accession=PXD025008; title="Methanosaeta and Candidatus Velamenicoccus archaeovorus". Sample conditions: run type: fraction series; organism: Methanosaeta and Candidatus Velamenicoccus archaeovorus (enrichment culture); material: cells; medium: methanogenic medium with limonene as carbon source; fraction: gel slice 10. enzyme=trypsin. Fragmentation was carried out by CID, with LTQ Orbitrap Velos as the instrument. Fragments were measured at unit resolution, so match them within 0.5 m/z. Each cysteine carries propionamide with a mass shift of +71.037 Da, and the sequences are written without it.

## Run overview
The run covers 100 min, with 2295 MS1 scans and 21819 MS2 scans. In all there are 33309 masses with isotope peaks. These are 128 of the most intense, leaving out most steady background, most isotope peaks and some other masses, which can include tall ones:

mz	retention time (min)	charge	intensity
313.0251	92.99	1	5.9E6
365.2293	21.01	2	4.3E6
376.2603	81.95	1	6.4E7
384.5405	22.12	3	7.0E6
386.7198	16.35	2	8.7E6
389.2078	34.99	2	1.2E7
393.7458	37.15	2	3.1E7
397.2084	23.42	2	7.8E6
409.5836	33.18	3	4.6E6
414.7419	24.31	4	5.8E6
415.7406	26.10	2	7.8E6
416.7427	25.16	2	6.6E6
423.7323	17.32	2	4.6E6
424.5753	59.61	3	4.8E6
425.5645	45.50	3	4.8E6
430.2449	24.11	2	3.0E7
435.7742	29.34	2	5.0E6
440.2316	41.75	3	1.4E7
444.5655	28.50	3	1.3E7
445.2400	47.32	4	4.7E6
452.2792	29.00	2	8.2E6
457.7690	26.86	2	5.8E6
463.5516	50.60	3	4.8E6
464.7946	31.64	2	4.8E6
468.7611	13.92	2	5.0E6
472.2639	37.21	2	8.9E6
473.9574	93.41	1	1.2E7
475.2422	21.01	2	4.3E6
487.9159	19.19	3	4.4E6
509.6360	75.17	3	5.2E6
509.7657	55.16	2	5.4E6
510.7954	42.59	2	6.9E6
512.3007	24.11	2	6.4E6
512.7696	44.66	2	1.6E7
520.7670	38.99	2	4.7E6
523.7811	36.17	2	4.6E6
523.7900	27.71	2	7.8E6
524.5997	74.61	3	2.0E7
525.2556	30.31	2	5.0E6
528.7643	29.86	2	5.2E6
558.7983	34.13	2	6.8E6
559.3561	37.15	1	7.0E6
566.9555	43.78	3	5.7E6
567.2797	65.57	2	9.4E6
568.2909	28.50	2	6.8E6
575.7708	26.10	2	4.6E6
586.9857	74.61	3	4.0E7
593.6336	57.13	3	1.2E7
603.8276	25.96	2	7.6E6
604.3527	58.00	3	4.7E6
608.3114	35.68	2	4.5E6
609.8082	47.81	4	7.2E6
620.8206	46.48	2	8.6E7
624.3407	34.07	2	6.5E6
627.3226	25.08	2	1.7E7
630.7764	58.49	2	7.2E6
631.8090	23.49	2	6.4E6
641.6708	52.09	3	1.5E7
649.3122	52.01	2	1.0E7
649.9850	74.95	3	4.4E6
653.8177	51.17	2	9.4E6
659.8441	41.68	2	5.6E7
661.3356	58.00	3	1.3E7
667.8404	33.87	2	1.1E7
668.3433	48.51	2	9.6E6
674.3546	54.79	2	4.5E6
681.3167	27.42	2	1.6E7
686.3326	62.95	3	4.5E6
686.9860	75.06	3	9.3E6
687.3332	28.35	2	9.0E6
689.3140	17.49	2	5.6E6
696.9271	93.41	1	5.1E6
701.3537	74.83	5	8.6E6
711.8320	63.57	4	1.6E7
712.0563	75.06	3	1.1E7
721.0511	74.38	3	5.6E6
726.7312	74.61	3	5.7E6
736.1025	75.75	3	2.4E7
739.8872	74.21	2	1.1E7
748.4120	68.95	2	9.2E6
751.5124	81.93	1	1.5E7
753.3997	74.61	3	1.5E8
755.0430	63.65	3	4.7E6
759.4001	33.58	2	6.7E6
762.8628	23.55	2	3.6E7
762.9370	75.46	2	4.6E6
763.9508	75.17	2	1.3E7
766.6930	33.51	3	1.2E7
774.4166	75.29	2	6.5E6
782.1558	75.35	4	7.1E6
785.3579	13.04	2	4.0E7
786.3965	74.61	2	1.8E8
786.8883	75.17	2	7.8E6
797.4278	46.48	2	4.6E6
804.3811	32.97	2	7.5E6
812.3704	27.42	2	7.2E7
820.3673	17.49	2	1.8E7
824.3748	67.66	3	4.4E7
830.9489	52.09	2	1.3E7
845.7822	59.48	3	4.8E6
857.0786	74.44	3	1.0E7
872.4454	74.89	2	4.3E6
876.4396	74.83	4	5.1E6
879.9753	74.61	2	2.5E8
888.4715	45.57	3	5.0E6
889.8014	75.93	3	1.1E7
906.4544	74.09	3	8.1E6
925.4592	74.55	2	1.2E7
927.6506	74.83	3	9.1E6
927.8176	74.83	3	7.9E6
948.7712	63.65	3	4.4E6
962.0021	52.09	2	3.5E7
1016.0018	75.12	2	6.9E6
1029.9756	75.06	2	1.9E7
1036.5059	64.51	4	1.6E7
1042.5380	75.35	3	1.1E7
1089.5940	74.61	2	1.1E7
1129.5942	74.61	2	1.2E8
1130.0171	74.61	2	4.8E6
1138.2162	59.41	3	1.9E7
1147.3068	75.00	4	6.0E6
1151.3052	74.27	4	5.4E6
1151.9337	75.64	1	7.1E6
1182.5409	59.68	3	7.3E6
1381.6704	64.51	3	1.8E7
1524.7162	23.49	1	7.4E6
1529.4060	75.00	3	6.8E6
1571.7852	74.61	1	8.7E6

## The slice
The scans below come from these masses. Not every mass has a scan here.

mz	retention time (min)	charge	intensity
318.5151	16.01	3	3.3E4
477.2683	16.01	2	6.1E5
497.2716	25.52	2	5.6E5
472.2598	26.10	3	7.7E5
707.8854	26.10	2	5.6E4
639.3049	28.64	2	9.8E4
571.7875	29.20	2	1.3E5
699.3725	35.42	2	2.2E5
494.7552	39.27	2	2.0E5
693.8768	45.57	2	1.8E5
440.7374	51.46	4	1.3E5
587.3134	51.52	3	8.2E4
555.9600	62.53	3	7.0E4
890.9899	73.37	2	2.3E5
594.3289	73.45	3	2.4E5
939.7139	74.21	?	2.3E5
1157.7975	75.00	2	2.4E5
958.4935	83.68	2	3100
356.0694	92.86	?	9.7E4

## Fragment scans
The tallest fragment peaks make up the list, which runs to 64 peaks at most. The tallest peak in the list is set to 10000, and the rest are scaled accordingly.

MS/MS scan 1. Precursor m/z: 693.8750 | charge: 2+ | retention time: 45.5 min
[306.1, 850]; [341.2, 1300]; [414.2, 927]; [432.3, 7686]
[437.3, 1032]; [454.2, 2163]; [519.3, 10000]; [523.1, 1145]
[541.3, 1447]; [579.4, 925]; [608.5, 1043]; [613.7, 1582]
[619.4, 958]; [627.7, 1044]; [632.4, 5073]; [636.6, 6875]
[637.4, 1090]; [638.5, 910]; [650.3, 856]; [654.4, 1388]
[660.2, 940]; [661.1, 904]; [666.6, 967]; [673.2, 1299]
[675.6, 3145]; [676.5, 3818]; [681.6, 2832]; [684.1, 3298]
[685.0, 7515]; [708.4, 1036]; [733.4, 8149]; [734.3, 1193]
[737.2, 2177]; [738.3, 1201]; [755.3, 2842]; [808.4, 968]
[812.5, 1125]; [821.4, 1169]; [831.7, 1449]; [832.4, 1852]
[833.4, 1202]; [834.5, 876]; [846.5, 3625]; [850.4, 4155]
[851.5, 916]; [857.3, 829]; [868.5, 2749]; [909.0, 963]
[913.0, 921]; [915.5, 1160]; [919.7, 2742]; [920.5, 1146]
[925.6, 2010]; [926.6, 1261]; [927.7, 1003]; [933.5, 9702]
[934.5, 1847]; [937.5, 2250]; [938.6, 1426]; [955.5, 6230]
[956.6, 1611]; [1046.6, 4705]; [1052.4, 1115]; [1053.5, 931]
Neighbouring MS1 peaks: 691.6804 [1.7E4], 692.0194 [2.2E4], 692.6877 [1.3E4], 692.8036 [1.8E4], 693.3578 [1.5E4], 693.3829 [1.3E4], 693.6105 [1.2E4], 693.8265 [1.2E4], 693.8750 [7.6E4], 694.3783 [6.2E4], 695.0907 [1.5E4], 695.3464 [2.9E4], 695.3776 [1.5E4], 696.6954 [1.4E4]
What it could be:
1) NPELSLTLSPTSK 99%
Matched peaks: 432.3 -> y4; 519.3 -> y5 +S; 632.4 -> y6 +L; 733.4 -> y7 +T; 846.5 -> y8 +L; 933.5 -> y9 +S; 1046.6 -> y10 +L; 341.2 -> b3 +NPE; 454.2 -> b4 +L; 541.3 -> b5 +S; 654.4 -> b6 +L; 868.5 -> b8 +TL; 955.5 -> b9 +S; 414.2 -> y4-H2O; 915.5 -> y9-H2O; 437.3 -> b4-NH3; 850.4 -> b8-H2O; 937.5 -> b9-H2O; 685.0 -> precursor-H2O++; 734.3 -> y7 M+1; 934.5 -> y9 M+1; 938.6 -> b9-H2O M+1; 956.6 -> b9 M+1

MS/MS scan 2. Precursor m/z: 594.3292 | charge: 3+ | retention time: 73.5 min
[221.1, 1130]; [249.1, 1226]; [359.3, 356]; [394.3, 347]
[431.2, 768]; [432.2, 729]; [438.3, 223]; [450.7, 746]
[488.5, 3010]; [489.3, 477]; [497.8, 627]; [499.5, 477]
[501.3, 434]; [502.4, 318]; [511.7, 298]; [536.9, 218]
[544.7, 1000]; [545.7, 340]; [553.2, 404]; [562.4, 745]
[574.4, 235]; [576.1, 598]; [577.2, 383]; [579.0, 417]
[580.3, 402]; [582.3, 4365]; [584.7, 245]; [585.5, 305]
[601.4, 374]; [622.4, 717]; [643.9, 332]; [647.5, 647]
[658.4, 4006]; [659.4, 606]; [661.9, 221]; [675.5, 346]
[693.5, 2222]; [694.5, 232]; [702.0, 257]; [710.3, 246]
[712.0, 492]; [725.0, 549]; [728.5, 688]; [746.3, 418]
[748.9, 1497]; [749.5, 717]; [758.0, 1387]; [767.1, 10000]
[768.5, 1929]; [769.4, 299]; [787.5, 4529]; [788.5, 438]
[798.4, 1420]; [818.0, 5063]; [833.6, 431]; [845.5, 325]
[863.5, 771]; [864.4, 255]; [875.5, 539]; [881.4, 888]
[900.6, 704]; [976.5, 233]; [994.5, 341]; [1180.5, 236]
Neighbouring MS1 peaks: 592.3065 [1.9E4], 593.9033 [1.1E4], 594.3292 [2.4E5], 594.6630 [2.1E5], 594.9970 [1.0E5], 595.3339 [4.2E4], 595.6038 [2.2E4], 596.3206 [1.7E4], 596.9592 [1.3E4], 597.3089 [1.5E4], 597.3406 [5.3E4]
What it could be:
1) TFPLYASTIEGIELVK 99%
Matched peaks: 359.3 -> y3 +LVK; 488.5 -> y4 +E; 601.4 -> y5 +I; 658.4 -> y6 +G; 787.5 -> y7 +E; 900.6 -> y8 +I; 501.3 -> y9++ +T; 544.7 -> y10++ +S; 580.3 -> y11++ +A; 661.9 -> y12++ +Y; 767.1 -> y14++ +PL; 249.1 -> b2 +TF; 622.4 -> b5 +PLY; 693.5 -> b6 +A; 881.4 -> b8 +ST; 994.5 -> b9 +I; 562.4 -> b10++ +E; 1180.5 -> b11 +G; 647.5 -> b12++ +I; 712.0 -> b13++ +E; 768.5 -> b14++ +L; 818.0 -> b15++ +V; 758.0 -> y14-H2O++; 675.5 -> b6-H2O; 863.5 -> b8-H2O; 221.1 -> a2; 659.4 -> y6 M+1; 694.5 -> b6 M+1; 788.5 -> y7 M+1; 864.4 -> b8-H2O M+1

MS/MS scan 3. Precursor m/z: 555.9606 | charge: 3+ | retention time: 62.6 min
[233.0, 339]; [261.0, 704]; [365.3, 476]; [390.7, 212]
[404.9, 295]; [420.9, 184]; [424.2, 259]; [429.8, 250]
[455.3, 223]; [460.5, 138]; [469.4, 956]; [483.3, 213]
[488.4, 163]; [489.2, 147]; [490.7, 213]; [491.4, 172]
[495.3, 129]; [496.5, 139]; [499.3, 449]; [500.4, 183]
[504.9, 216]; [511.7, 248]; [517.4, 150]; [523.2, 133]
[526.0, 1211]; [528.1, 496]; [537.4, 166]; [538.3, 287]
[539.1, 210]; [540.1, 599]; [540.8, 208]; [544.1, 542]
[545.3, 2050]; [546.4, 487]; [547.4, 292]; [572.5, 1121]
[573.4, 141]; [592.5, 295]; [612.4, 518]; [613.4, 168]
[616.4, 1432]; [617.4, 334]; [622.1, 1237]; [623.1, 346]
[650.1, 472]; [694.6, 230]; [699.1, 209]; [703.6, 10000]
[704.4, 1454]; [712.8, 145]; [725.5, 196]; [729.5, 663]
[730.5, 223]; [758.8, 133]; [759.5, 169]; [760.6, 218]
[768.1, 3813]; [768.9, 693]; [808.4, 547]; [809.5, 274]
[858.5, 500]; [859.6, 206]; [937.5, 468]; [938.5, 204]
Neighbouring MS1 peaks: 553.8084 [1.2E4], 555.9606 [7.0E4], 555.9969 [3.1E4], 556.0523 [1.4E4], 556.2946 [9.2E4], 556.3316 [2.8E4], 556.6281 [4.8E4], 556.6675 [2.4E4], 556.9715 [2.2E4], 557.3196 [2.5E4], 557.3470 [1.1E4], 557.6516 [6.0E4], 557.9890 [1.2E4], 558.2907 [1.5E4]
What it could be:
1) MEYVYAALLLHSAGK 99%
Matched peaks: 499.3 -> y5; 612.4 -> y6 +L; 455.3 -> y9++ +ALL; 572.5 -> y11++ +YA; 622.1 -> y12++ +V; 703.6 -> y13++ +Y; 469.4 -> y13+++; 768.1 -> y14++ +E; 261.0 -> b2 +ME; 424.2 -> b3 +Y; 760.6 -> b14++; 500.4 -> y5 M+1; 613.4 -> y6 M+1

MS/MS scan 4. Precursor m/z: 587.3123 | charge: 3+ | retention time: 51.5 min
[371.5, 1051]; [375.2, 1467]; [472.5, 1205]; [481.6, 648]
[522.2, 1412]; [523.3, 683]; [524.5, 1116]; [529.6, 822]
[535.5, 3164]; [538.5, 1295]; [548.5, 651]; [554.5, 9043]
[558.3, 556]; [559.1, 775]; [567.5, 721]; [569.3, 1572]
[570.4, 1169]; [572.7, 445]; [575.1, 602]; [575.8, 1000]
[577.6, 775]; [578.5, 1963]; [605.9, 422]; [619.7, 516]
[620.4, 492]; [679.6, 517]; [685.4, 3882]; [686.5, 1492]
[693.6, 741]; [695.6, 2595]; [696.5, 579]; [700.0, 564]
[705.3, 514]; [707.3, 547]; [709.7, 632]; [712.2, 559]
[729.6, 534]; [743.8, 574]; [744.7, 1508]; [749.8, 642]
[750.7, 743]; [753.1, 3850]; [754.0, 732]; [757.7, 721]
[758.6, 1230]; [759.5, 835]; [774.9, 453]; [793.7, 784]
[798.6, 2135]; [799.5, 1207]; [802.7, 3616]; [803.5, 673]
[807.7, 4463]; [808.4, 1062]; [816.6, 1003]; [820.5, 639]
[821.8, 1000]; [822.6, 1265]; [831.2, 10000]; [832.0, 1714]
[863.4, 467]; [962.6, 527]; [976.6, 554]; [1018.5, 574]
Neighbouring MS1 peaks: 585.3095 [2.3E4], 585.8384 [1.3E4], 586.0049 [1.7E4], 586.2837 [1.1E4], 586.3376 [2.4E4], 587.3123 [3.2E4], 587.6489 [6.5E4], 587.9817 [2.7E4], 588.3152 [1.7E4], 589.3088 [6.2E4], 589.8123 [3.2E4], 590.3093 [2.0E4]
What it could be:
1) VGVDKKDGYLYFLDK 99%
Matched peaks: 375.2 -> y3 +LDK; 522.2 -> y4 +F; 685.4 -> y5 +Y; 798.6 -> y6 +L; 1018.5 -> y8 +GY; 567.5 -> y9++ +D; 695.6 -> y11++ +KK; 753.1 -> y12++ +D; 802.7 -> y13++ +V; 535.5 -> y13+++; 831.2 -> y14++ +G; 554.5 -> y14+++; 962.6 -> b9; 538.5 -> b10++ +L; 693.6 -> b12++ +YF; 807.7 -> b14++ +LD; 686.5 -> y5 M+1

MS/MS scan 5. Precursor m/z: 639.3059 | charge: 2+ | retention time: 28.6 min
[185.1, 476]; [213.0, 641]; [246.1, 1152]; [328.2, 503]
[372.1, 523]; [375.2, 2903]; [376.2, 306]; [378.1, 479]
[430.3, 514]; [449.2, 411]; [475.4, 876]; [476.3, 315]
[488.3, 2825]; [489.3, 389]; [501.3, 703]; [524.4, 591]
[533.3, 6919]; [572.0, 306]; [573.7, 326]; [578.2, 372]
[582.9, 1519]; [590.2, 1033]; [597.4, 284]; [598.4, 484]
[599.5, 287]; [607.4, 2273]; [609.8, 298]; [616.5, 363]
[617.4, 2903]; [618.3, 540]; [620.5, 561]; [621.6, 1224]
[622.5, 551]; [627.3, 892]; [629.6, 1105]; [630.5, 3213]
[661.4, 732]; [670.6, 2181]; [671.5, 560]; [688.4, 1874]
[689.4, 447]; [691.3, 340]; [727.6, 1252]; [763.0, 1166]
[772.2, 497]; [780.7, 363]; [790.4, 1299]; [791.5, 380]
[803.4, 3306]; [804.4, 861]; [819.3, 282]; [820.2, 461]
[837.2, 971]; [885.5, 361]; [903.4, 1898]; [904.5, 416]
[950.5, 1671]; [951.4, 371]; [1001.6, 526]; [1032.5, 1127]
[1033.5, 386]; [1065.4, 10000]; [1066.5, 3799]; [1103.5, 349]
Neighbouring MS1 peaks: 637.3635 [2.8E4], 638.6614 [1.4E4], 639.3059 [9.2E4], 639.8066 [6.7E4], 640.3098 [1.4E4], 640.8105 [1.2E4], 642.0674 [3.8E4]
What it could be:
1) LVDM(+15.99)DAEIEAR 99%
Matched peaks: 246.1 -> y2 +AR; 375.2 -> y3 +E; 488.3 -> y4 +I; 617.4 -> y5 +E; 688.4 -> y6 +A; 803.4 -> y7 +D; 950.5 -> y8 +M(+15.99); 1065.4 -> y9 +D; 533.3 -> y9++; 582.9 -> y10++ +V; 213.0 -> b2 +LV; 328.2 -> b3 +D; 590.2 -> b5 +M(+15.99)D; 661.4 -> b6 +A; 790.4 -> b7 +E; 903.4 -> b8 +I; 1032.5 -> b9 +E; 1103.5 -> b10 +A; 885.5 -> b8-H2O; 185.1 -> a2; 630.5 -> precursor-H2O++; 376.2 -> y3 M+1; 489.3 -> y4 M+1; 618.3 -> y5 M+1; 689.4 -> y6 M+1; 791.5 -> b7 M+1; 804.4 -> y7 M+1; 904.5 -> b8 M+1; 951.4 -> y8 M+1; 1033.5 -> b9 M+1; 1066.5 -> y9 M+1

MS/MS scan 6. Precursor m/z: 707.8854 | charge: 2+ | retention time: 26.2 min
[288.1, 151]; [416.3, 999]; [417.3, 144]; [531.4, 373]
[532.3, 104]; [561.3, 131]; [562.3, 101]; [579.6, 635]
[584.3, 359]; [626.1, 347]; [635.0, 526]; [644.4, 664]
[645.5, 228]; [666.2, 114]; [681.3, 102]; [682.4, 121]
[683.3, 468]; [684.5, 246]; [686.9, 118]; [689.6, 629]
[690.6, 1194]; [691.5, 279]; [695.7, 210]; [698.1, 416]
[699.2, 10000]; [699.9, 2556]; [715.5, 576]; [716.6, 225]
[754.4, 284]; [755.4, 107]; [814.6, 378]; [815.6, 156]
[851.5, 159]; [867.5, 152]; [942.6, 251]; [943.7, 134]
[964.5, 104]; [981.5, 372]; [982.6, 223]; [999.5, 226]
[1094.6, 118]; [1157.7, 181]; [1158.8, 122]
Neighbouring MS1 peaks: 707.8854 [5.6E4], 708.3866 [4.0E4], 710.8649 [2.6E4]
What it could be:
1) QESQQVALDLRK 99%
Matched peaks: 416.3 -> y3 +LRK; 531.4 -> y4 +D; 644.4 -> y5 +L; 715.5 -> y6 +A; 814.6 -> y7 +V; 942.6 -> y8 +Q; 579.6 -> y10++ +SQ; 999.5 -> b9; 584.3 -> b5-NH3; 682.4 -> b6-H2O; 683.3 -> b6-NH3; 754.4 -> b7-NH3; 981.5 -> b9-H2O; 1094.6 -> b10-H2O; 699.2 -> precursor-H2O++; 417.3 -> y3 M+1; 532.3 -> y4 M+1; 645.5 -> y5 M+1; 684.5 -> b6-NH3 M+1; 716.6 -> y6 M+1; 755.4 -> b7-NH3 M+1; 815.6 -> y7 M+1; 943.7 -> y8 M+1

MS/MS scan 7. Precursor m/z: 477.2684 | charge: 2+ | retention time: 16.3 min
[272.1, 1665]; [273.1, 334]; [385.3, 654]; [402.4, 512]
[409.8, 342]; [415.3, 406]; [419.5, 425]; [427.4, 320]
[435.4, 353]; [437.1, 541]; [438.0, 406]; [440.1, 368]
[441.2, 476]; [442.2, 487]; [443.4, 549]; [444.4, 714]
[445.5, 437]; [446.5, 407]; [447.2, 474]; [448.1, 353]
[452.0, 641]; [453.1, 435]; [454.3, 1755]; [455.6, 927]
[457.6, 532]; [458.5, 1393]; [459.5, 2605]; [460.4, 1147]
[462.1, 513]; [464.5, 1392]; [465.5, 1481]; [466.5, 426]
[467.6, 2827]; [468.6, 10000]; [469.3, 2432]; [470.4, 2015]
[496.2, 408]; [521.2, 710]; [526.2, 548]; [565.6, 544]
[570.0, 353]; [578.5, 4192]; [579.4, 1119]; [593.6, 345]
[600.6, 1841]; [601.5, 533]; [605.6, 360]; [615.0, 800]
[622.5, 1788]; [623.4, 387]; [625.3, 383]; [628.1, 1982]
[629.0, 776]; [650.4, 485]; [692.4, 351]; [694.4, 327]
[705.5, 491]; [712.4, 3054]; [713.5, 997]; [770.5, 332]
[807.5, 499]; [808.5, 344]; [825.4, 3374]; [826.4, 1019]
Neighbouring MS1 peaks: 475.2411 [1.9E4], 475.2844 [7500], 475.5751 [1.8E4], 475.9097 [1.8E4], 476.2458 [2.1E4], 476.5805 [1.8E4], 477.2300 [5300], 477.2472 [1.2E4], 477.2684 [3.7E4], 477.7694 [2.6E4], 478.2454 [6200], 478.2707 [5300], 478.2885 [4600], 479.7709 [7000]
What it could be:
1) KLSEFTTK 99%
Matched peaks: 625.3 -> y5; 712.4 -> y6 +S; 825.4 -> y7 +L; 458.5 -> b4; 694.4 -> y6-H2O; 468.6 -> precursor-H2O++; 713.5 -> y6 M+1; 826.4 -> y7 M+1

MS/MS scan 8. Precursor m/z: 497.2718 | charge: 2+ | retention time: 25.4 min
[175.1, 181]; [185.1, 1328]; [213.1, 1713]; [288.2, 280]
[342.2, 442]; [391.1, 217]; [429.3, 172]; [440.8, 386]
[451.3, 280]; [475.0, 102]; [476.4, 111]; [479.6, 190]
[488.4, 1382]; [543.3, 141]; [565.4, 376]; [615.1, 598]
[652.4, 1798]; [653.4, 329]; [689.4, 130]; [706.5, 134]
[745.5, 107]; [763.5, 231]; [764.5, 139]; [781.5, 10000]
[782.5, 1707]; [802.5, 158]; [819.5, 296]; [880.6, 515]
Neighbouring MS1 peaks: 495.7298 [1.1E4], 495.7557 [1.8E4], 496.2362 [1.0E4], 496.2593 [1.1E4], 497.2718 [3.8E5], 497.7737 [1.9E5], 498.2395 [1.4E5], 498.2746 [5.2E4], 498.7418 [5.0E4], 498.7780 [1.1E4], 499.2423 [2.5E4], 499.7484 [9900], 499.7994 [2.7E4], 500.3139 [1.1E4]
What it could be:
1) IVESNYIR 99%
Matched peaks: 288.2 -> y2 +IR; 451.3 -> y3 +Y; 565.4 -> y4 +N; 652.4 -> y5 +S; 781.5 -> y6 +E; 391.1 -> y6++; 880.6 -> y7 +V; 440.8 -> y7++; 213.1 -> b2 +IV; 342.2 -> b3 +E; 429.3 -> b4 +S; 543.3 -> b5 +N; 706.5 -> b6 +Y; 819.5 -> b7 +I; 763.5 -> y6-H2O; 689.4 -> b6-NH3; 802.5 -> b7-NH3; 185.1 -> a2; 488.4 -> precursor-H2O++; 653.4 -> y5 M+1; 782.5 -> y6 M+1

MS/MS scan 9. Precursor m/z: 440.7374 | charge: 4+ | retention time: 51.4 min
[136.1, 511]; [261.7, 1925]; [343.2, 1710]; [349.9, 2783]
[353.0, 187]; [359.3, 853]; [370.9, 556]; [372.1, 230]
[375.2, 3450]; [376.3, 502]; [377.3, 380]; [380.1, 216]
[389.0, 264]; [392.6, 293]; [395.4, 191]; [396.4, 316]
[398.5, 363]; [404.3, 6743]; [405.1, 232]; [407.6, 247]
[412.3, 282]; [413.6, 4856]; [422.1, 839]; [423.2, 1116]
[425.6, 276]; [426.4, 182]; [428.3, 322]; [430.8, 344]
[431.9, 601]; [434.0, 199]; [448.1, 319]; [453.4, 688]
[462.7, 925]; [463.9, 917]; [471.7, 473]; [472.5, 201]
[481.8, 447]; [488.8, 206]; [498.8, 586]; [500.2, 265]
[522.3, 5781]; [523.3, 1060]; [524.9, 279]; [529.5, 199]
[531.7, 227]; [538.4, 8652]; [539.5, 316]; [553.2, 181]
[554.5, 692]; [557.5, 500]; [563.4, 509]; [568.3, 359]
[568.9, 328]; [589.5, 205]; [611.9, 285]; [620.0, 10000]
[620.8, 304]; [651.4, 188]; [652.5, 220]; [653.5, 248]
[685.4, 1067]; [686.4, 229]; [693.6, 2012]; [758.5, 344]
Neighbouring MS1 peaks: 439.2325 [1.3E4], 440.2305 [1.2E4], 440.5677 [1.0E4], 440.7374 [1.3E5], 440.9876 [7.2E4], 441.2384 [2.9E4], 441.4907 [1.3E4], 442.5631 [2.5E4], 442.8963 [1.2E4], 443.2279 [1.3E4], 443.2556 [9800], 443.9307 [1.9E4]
The same neutral mass as scan 4, at another charge and at about the same time. Recurring here: scan 4's b10++, b12++, y3, y4 and y5.
What it could be:
1) VGVDKKDGYLYFLDK 99%
Matched peaks: 375.2 -> y3 +LDK; 522.3 -> y4 +F; 685.4 -> y5 +Y; 343.2 -> y5++; 463.9 -> y11+++; 538.4 -> b10++; 359.3 -> b10+++; 620.0 -> b11++ +Y; 413.6 -> b11+++; 693.6 -> b12++ +F; 462.7 -> b12+++; 261.7 -> y4++ or y2; 136.1 -> immonium Y; 376.3 -> y3 M+1; 523.3 -> y4 M+1; 686.4 -> y5 M+1

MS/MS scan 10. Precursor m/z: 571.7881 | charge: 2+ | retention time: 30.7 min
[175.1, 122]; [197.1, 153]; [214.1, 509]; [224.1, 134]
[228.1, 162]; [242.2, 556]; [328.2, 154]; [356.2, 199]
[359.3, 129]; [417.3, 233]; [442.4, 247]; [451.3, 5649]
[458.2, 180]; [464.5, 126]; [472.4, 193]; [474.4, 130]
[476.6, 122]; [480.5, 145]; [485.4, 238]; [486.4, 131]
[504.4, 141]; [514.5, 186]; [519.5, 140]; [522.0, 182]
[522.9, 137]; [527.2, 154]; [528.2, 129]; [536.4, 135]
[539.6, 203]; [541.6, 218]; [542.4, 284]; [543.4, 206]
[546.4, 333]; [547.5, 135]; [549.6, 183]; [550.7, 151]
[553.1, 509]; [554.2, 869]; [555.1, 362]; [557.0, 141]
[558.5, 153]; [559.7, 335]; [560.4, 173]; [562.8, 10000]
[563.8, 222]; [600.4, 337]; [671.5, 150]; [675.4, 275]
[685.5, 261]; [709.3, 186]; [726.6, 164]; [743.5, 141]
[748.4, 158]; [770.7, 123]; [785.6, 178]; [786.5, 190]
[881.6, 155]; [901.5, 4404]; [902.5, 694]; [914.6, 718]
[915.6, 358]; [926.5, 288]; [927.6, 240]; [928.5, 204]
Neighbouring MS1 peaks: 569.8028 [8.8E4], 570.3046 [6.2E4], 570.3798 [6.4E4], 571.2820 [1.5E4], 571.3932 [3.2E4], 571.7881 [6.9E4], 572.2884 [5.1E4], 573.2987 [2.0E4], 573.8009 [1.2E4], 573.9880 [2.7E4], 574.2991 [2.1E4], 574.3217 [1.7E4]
What it could be:
1) QIPEEELER 90%
Matched peaks: 417.3 -> y3 +LER; 546.4 -> y4 +E; 675.4 -> y5 +E; 901.5 -> y7 +PE; 242.2 -> b2 +QI; 451.3 -> y7++ or b4-NH3; 562.8 -> precursor-H2O++; 547.5 -> y4 M+1; 902.5 -> y7 M+1

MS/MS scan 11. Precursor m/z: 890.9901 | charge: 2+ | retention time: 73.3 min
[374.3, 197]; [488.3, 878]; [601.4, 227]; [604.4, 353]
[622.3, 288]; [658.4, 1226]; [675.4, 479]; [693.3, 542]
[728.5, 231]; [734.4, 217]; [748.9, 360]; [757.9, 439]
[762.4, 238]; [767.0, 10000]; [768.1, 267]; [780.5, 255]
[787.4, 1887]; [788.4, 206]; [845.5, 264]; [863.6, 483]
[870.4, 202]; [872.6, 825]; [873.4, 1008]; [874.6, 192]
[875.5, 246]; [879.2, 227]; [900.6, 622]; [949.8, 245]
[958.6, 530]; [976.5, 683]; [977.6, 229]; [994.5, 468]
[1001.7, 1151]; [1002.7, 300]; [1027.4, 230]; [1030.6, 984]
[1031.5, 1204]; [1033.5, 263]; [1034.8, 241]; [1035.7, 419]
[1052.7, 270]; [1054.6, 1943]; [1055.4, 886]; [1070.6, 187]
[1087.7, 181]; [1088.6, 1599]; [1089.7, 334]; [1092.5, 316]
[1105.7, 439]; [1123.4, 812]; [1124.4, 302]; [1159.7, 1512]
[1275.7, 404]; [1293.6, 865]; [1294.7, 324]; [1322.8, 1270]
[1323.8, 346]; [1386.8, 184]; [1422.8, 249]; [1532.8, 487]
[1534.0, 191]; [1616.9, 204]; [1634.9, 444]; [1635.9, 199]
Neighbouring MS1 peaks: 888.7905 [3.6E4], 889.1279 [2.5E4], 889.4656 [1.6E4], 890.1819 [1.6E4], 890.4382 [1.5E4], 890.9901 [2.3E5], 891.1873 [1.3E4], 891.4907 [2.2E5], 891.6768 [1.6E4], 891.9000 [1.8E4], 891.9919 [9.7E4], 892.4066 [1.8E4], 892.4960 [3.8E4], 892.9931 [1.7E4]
The same neutral mass as scan 2, in a different charge state and at about the same time. The peaks in common include that scan's b6, b9, y4, y5, y6, y7, y8 and y14++.
What it could be:
1) TFPLYASTIEGIELVK 99%
Matched peaks: 488.3 -> y4; 601.4 -> y5 +I; 658.4 -> y6 +G; 787.4 -> y7 +E; 900.6 -> y8 +I; 1001.7 -> y9 +T; 1088.6 -> y10 +S; 1159.7 -> y11 +A; 1322.8 -> y12 +Y; 1532.8 -> y14 +PL; 767.0 -> y14++; 622.3 -> b5; 693.3 -> b6 +A; 780.5 -> b7 +S; 994.5 -> b9 +TI; 1123.4 -> b10 +E; 1293.6 -> b12 +GI; 1422.8 -> b13 +E; 1634.9 -> b15 +LV; 1070.6 -> y10-H2O; 757.9 -> y14-H2O++; 604.4 -> b5-H2O; 675.4 -> b6-H2O; 762.4 -> b7-H2O; 863.6 -> b8-H2O; 976.5 -> b9-H2O; 1105.7 -> b10-H2O; 1275.7 -> b12-H2O; 1616.9 -> b15-H2O; 788.4 -> y7 M+1; 977.6 -> b9-H2O M+1; 1002.7 -> y9 M+1; 1089.7 -> y10 M+1; 1124.4 -> b10 M+1; 1294.7 -> b12 M+1; 1323.8 -> y12 M+1; 1534.0 -> y14 M+1; 1635.9 -> b15 M+1

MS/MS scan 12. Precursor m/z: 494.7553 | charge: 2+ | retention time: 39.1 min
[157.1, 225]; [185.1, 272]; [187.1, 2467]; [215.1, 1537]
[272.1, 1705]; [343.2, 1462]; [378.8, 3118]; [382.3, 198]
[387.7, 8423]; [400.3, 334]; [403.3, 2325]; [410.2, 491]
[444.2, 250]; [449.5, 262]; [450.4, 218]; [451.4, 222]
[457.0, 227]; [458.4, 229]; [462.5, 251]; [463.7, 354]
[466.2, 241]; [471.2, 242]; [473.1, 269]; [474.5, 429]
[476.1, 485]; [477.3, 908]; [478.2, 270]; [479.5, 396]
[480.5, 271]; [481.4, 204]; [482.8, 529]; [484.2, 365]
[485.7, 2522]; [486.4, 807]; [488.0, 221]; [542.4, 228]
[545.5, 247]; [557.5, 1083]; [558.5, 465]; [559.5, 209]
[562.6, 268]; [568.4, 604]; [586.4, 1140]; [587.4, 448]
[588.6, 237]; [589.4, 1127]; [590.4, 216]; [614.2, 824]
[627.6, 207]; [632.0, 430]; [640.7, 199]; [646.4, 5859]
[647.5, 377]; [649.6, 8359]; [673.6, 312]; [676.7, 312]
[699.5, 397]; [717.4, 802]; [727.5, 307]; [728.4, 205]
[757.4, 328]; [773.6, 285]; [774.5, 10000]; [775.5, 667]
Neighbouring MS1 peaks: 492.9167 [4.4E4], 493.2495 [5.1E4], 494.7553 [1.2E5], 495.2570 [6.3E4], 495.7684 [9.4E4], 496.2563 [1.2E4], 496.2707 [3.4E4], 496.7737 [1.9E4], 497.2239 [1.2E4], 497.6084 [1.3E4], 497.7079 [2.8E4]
What it could be:
1) TIQGWMPR 99%
Matched peaks: 272.1 -> y2 +PR; 403.3 -> y3 +M; 589.4 -> y4 +W; 646.4 -> y5 +G; 774.5 -> y6 +Q; 387.7 -> y6++; 215.1 -> b2 +TI; 343.2 -> b3 +Q; 400.3 -> b4 +G; 586.4 -> b5 +W; 717.4 -> b6 +M; 757.4 -> y6-NH3; 382.3 -> b4-H2O; 568.4 -> b5-H2O; 699.5 -> b6-H2O; 187.1 -> a2; 485.7 -> precursor-H2O++; 587.4 -> b5 M+1; 590.4 -> y4 M+1; 647.5 -> y5 M+1; 775.5 -> y6 M+1

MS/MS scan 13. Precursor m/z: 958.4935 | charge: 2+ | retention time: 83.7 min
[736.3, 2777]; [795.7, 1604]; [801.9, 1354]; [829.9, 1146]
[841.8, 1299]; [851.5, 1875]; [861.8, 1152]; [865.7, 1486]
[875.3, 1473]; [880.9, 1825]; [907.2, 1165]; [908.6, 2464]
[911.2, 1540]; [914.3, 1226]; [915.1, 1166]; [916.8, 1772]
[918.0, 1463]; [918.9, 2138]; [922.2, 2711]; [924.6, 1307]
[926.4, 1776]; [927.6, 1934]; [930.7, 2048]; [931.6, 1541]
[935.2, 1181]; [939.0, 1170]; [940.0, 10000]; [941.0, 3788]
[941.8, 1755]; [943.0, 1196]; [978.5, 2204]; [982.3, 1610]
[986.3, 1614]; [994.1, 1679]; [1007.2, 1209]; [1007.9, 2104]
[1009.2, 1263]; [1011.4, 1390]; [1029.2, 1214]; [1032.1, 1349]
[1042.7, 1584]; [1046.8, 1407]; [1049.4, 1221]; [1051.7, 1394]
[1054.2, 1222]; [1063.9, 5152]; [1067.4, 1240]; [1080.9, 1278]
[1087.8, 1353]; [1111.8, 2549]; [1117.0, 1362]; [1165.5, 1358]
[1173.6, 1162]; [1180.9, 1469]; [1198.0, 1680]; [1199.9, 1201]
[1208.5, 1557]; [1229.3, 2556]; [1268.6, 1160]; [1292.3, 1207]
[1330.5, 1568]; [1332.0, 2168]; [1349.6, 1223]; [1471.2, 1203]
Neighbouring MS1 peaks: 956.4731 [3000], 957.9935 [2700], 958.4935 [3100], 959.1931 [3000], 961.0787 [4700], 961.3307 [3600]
What it could be: no reliable match

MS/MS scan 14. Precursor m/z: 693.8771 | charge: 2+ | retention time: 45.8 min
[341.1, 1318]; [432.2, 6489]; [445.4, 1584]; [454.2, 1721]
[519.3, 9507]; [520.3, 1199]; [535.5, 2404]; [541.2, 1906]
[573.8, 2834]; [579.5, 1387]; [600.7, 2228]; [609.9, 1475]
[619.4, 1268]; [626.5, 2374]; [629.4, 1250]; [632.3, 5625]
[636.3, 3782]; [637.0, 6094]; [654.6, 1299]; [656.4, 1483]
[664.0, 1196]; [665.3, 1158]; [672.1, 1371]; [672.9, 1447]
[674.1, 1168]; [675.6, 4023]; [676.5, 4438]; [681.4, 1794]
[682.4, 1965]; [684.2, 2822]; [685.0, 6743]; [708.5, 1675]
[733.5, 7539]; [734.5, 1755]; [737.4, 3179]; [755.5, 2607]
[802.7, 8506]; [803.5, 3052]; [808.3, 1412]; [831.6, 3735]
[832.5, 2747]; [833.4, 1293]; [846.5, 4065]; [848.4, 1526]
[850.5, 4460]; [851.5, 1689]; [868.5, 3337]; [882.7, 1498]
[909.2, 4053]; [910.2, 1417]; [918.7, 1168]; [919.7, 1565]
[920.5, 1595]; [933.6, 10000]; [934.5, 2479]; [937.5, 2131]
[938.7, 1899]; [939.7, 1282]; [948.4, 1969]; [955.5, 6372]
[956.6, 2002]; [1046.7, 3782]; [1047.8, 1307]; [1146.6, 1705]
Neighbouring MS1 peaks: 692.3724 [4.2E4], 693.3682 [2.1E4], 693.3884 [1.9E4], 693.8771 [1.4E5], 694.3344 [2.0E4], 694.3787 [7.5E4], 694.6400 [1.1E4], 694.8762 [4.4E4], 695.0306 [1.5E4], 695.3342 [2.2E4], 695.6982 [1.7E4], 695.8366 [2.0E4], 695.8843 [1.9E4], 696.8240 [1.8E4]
The same precursor as scan 1 and at about the same time. Recurring here: scan 1's b9, y4, y5, y6, y7, y8, y9 and y10.
What it could be:
1) NPELSLTLSPTSK 99%
Matched peaks: 432.2 -> y4; 519.3 -> y5 +S; 632.3 -> y6 +L; 733.5 -> y7 +T; 846.5 -> y8 +L; 933.6 -> y9 +S; 1046.7 -> y10 +L; 637.0 -> y12++ +PE; 341.1 -> b3 +NPE; 454.2 -> b4 +L; 541.2 -> b5 +S; 755.5 -> b7 +LT; 868.5 -> b8 +L; 955.5 -> b9 +S; 737.4 -> b7-H2O; 850.5 -> b8-H2O; 937.5 -> b9-H2O; 685.0 -> precursor-H2O++; 520.3 -> y5 M+1; 734.5 -> y7 M+1; 934.5 -> y9 M+1; 956.6 -> b9 M+1; 1047.8 -> y10 M+1

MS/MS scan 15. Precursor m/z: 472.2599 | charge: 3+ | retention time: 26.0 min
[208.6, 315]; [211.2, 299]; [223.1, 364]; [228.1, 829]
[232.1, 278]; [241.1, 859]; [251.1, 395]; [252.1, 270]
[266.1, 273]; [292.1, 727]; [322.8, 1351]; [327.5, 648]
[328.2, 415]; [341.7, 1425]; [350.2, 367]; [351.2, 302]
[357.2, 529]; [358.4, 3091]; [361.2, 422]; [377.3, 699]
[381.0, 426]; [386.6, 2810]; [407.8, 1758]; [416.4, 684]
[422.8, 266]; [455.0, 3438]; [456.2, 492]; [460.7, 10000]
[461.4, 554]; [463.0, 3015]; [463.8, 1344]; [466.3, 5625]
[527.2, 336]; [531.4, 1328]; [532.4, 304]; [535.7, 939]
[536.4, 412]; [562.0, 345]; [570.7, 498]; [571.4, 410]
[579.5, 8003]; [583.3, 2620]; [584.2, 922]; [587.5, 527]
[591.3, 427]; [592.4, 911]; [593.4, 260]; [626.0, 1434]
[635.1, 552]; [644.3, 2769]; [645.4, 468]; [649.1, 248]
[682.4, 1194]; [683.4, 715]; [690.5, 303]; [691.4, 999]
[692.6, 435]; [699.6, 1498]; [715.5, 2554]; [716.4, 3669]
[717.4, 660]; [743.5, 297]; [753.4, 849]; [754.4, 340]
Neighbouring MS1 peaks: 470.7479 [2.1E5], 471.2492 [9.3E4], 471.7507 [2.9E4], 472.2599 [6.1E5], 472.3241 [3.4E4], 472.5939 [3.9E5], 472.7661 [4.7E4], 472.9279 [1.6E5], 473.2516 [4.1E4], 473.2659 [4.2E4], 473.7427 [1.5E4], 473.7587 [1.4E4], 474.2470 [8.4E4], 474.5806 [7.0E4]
Same neutral mass as scan 6, at another charge and at about the same time. Recurring here: scan 6's y3, y4, y5, y6 and y10++.
What it could be:
1) QESQQVALDLRK 99%
Matched peaks: 416.4 -> y3 +LRK; 531.4 -> y4 +D; 644.3 -> y5 +L; 322.8 -> y5++; 715.5 -> y6 +A; 358.4 -> y6++; 407.8 -> y7++ +V; 535.7 -> y9++ +QQ; 579.5 -> y10++ +S; 241.1 -> b2-NH3; 583.3 -> b5-H2O; 682.4 -> b6-H2O; 341.7 -> b6-H2O++; 753.4 -> b7-H2O; 626.0 -> b11-H2O++; 386.6 -> b7++ or y10+++; 466.3 -> precursor-H2O+++; 532.4 -> y4 M+1; 584.2 -> b5-H2O M+1; 645.4 -> y5 M+1; 754.4 -> b7-H2O M+1

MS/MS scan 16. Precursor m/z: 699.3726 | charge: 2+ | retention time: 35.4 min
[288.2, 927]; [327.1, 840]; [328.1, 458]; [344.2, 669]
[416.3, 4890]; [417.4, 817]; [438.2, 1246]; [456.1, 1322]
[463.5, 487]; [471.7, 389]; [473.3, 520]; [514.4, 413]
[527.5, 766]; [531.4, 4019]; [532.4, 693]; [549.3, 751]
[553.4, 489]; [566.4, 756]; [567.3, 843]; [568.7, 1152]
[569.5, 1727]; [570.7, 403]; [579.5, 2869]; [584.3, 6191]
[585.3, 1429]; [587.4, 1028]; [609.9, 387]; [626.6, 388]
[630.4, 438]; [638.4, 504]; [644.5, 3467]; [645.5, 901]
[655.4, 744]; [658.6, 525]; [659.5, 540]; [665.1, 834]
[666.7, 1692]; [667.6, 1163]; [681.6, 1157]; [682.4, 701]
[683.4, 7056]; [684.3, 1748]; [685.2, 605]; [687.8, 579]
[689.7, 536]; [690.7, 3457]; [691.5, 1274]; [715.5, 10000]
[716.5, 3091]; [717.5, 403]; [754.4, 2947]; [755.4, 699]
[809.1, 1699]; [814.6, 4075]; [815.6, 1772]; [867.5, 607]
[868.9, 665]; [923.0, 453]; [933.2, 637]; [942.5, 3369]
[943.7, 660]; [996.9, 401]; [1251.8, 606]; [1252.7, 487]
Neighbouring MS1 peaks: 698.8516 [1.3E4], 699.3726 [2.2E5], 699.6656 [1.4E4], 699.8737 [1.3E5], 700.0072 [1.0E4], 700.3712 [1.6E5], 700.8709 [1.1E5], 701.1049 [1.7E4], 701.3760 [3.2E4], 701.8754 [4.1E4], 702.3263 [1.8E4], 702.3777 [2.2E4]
Compared with scan 6, the neutral mass is about 17.03 Da lighter. Recurring here: scan 6's y3, y4, y5, y6, y7, y8 and y10++.
What it could be:
1) (-17.03)-QESQQVALDLRK 99%
Matched peaks: 416.3 -> y3 +LRK; 531.4 -> y4 +D; 644.5 -> y5 +L; 715.5 -> y6 +A; 814.6 -> y7 +V; 942.5 -> y8 +Q; 579.5 -> y10++ +SQ; 456.1 -> b4; 584.3 -> b5 +Q; 683.4 -> b6 +V; 754.4 -> b7 +A; 867.5 -> b8 +L; 1251.8 -> b11 +DLR; 438.2 -> b4-H2O; 567.3 -> b5-NH3; 655.4 -> a6; 690.7 -> precursor-H2O++; 417.4 -> y3 M+1; 532.4 -> y4 M+1; 585.3 -> b5 M+1; 645.5 -> y5 M+1; 684.3 -> b6 M+1; 716.5 -> y6 M+1; 755.4 -> b7 M+1; 815.6 -> y7 M+1; 1252.7 -> b11 M+1

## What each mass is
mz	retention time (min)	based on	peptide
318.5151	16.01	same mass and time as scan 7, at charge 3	KLSEFTTK
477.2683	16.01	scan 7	KLSEFTTK
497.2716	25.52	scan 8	IVESNYIR
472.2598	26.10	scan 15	QESQQVALDLRK
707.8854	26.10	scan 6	QESQQVALDLRK
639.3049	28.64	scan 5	LVDM(+15.99)DAEIEAR
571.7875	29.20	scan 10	QIPEEELER
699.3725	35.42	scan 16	(-17.03)-QESQQVALDLRK
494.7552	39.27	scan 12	TIQGWMPR
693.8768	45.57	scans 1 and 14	NPELSLTLSPTSK
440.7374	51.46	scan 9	VGVDKKDGYLYFLDK
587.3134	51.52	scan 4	VGVDKKDGYLYFLDK
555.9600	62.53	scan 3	MEYVYAALLLHSAGK
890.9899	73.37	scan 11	TFPLYASTIEGIELVK
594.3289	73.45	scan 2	TFPLYASTIEGIELVK
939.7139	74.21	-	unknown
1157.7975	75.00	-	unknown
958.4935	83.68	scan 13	unknown
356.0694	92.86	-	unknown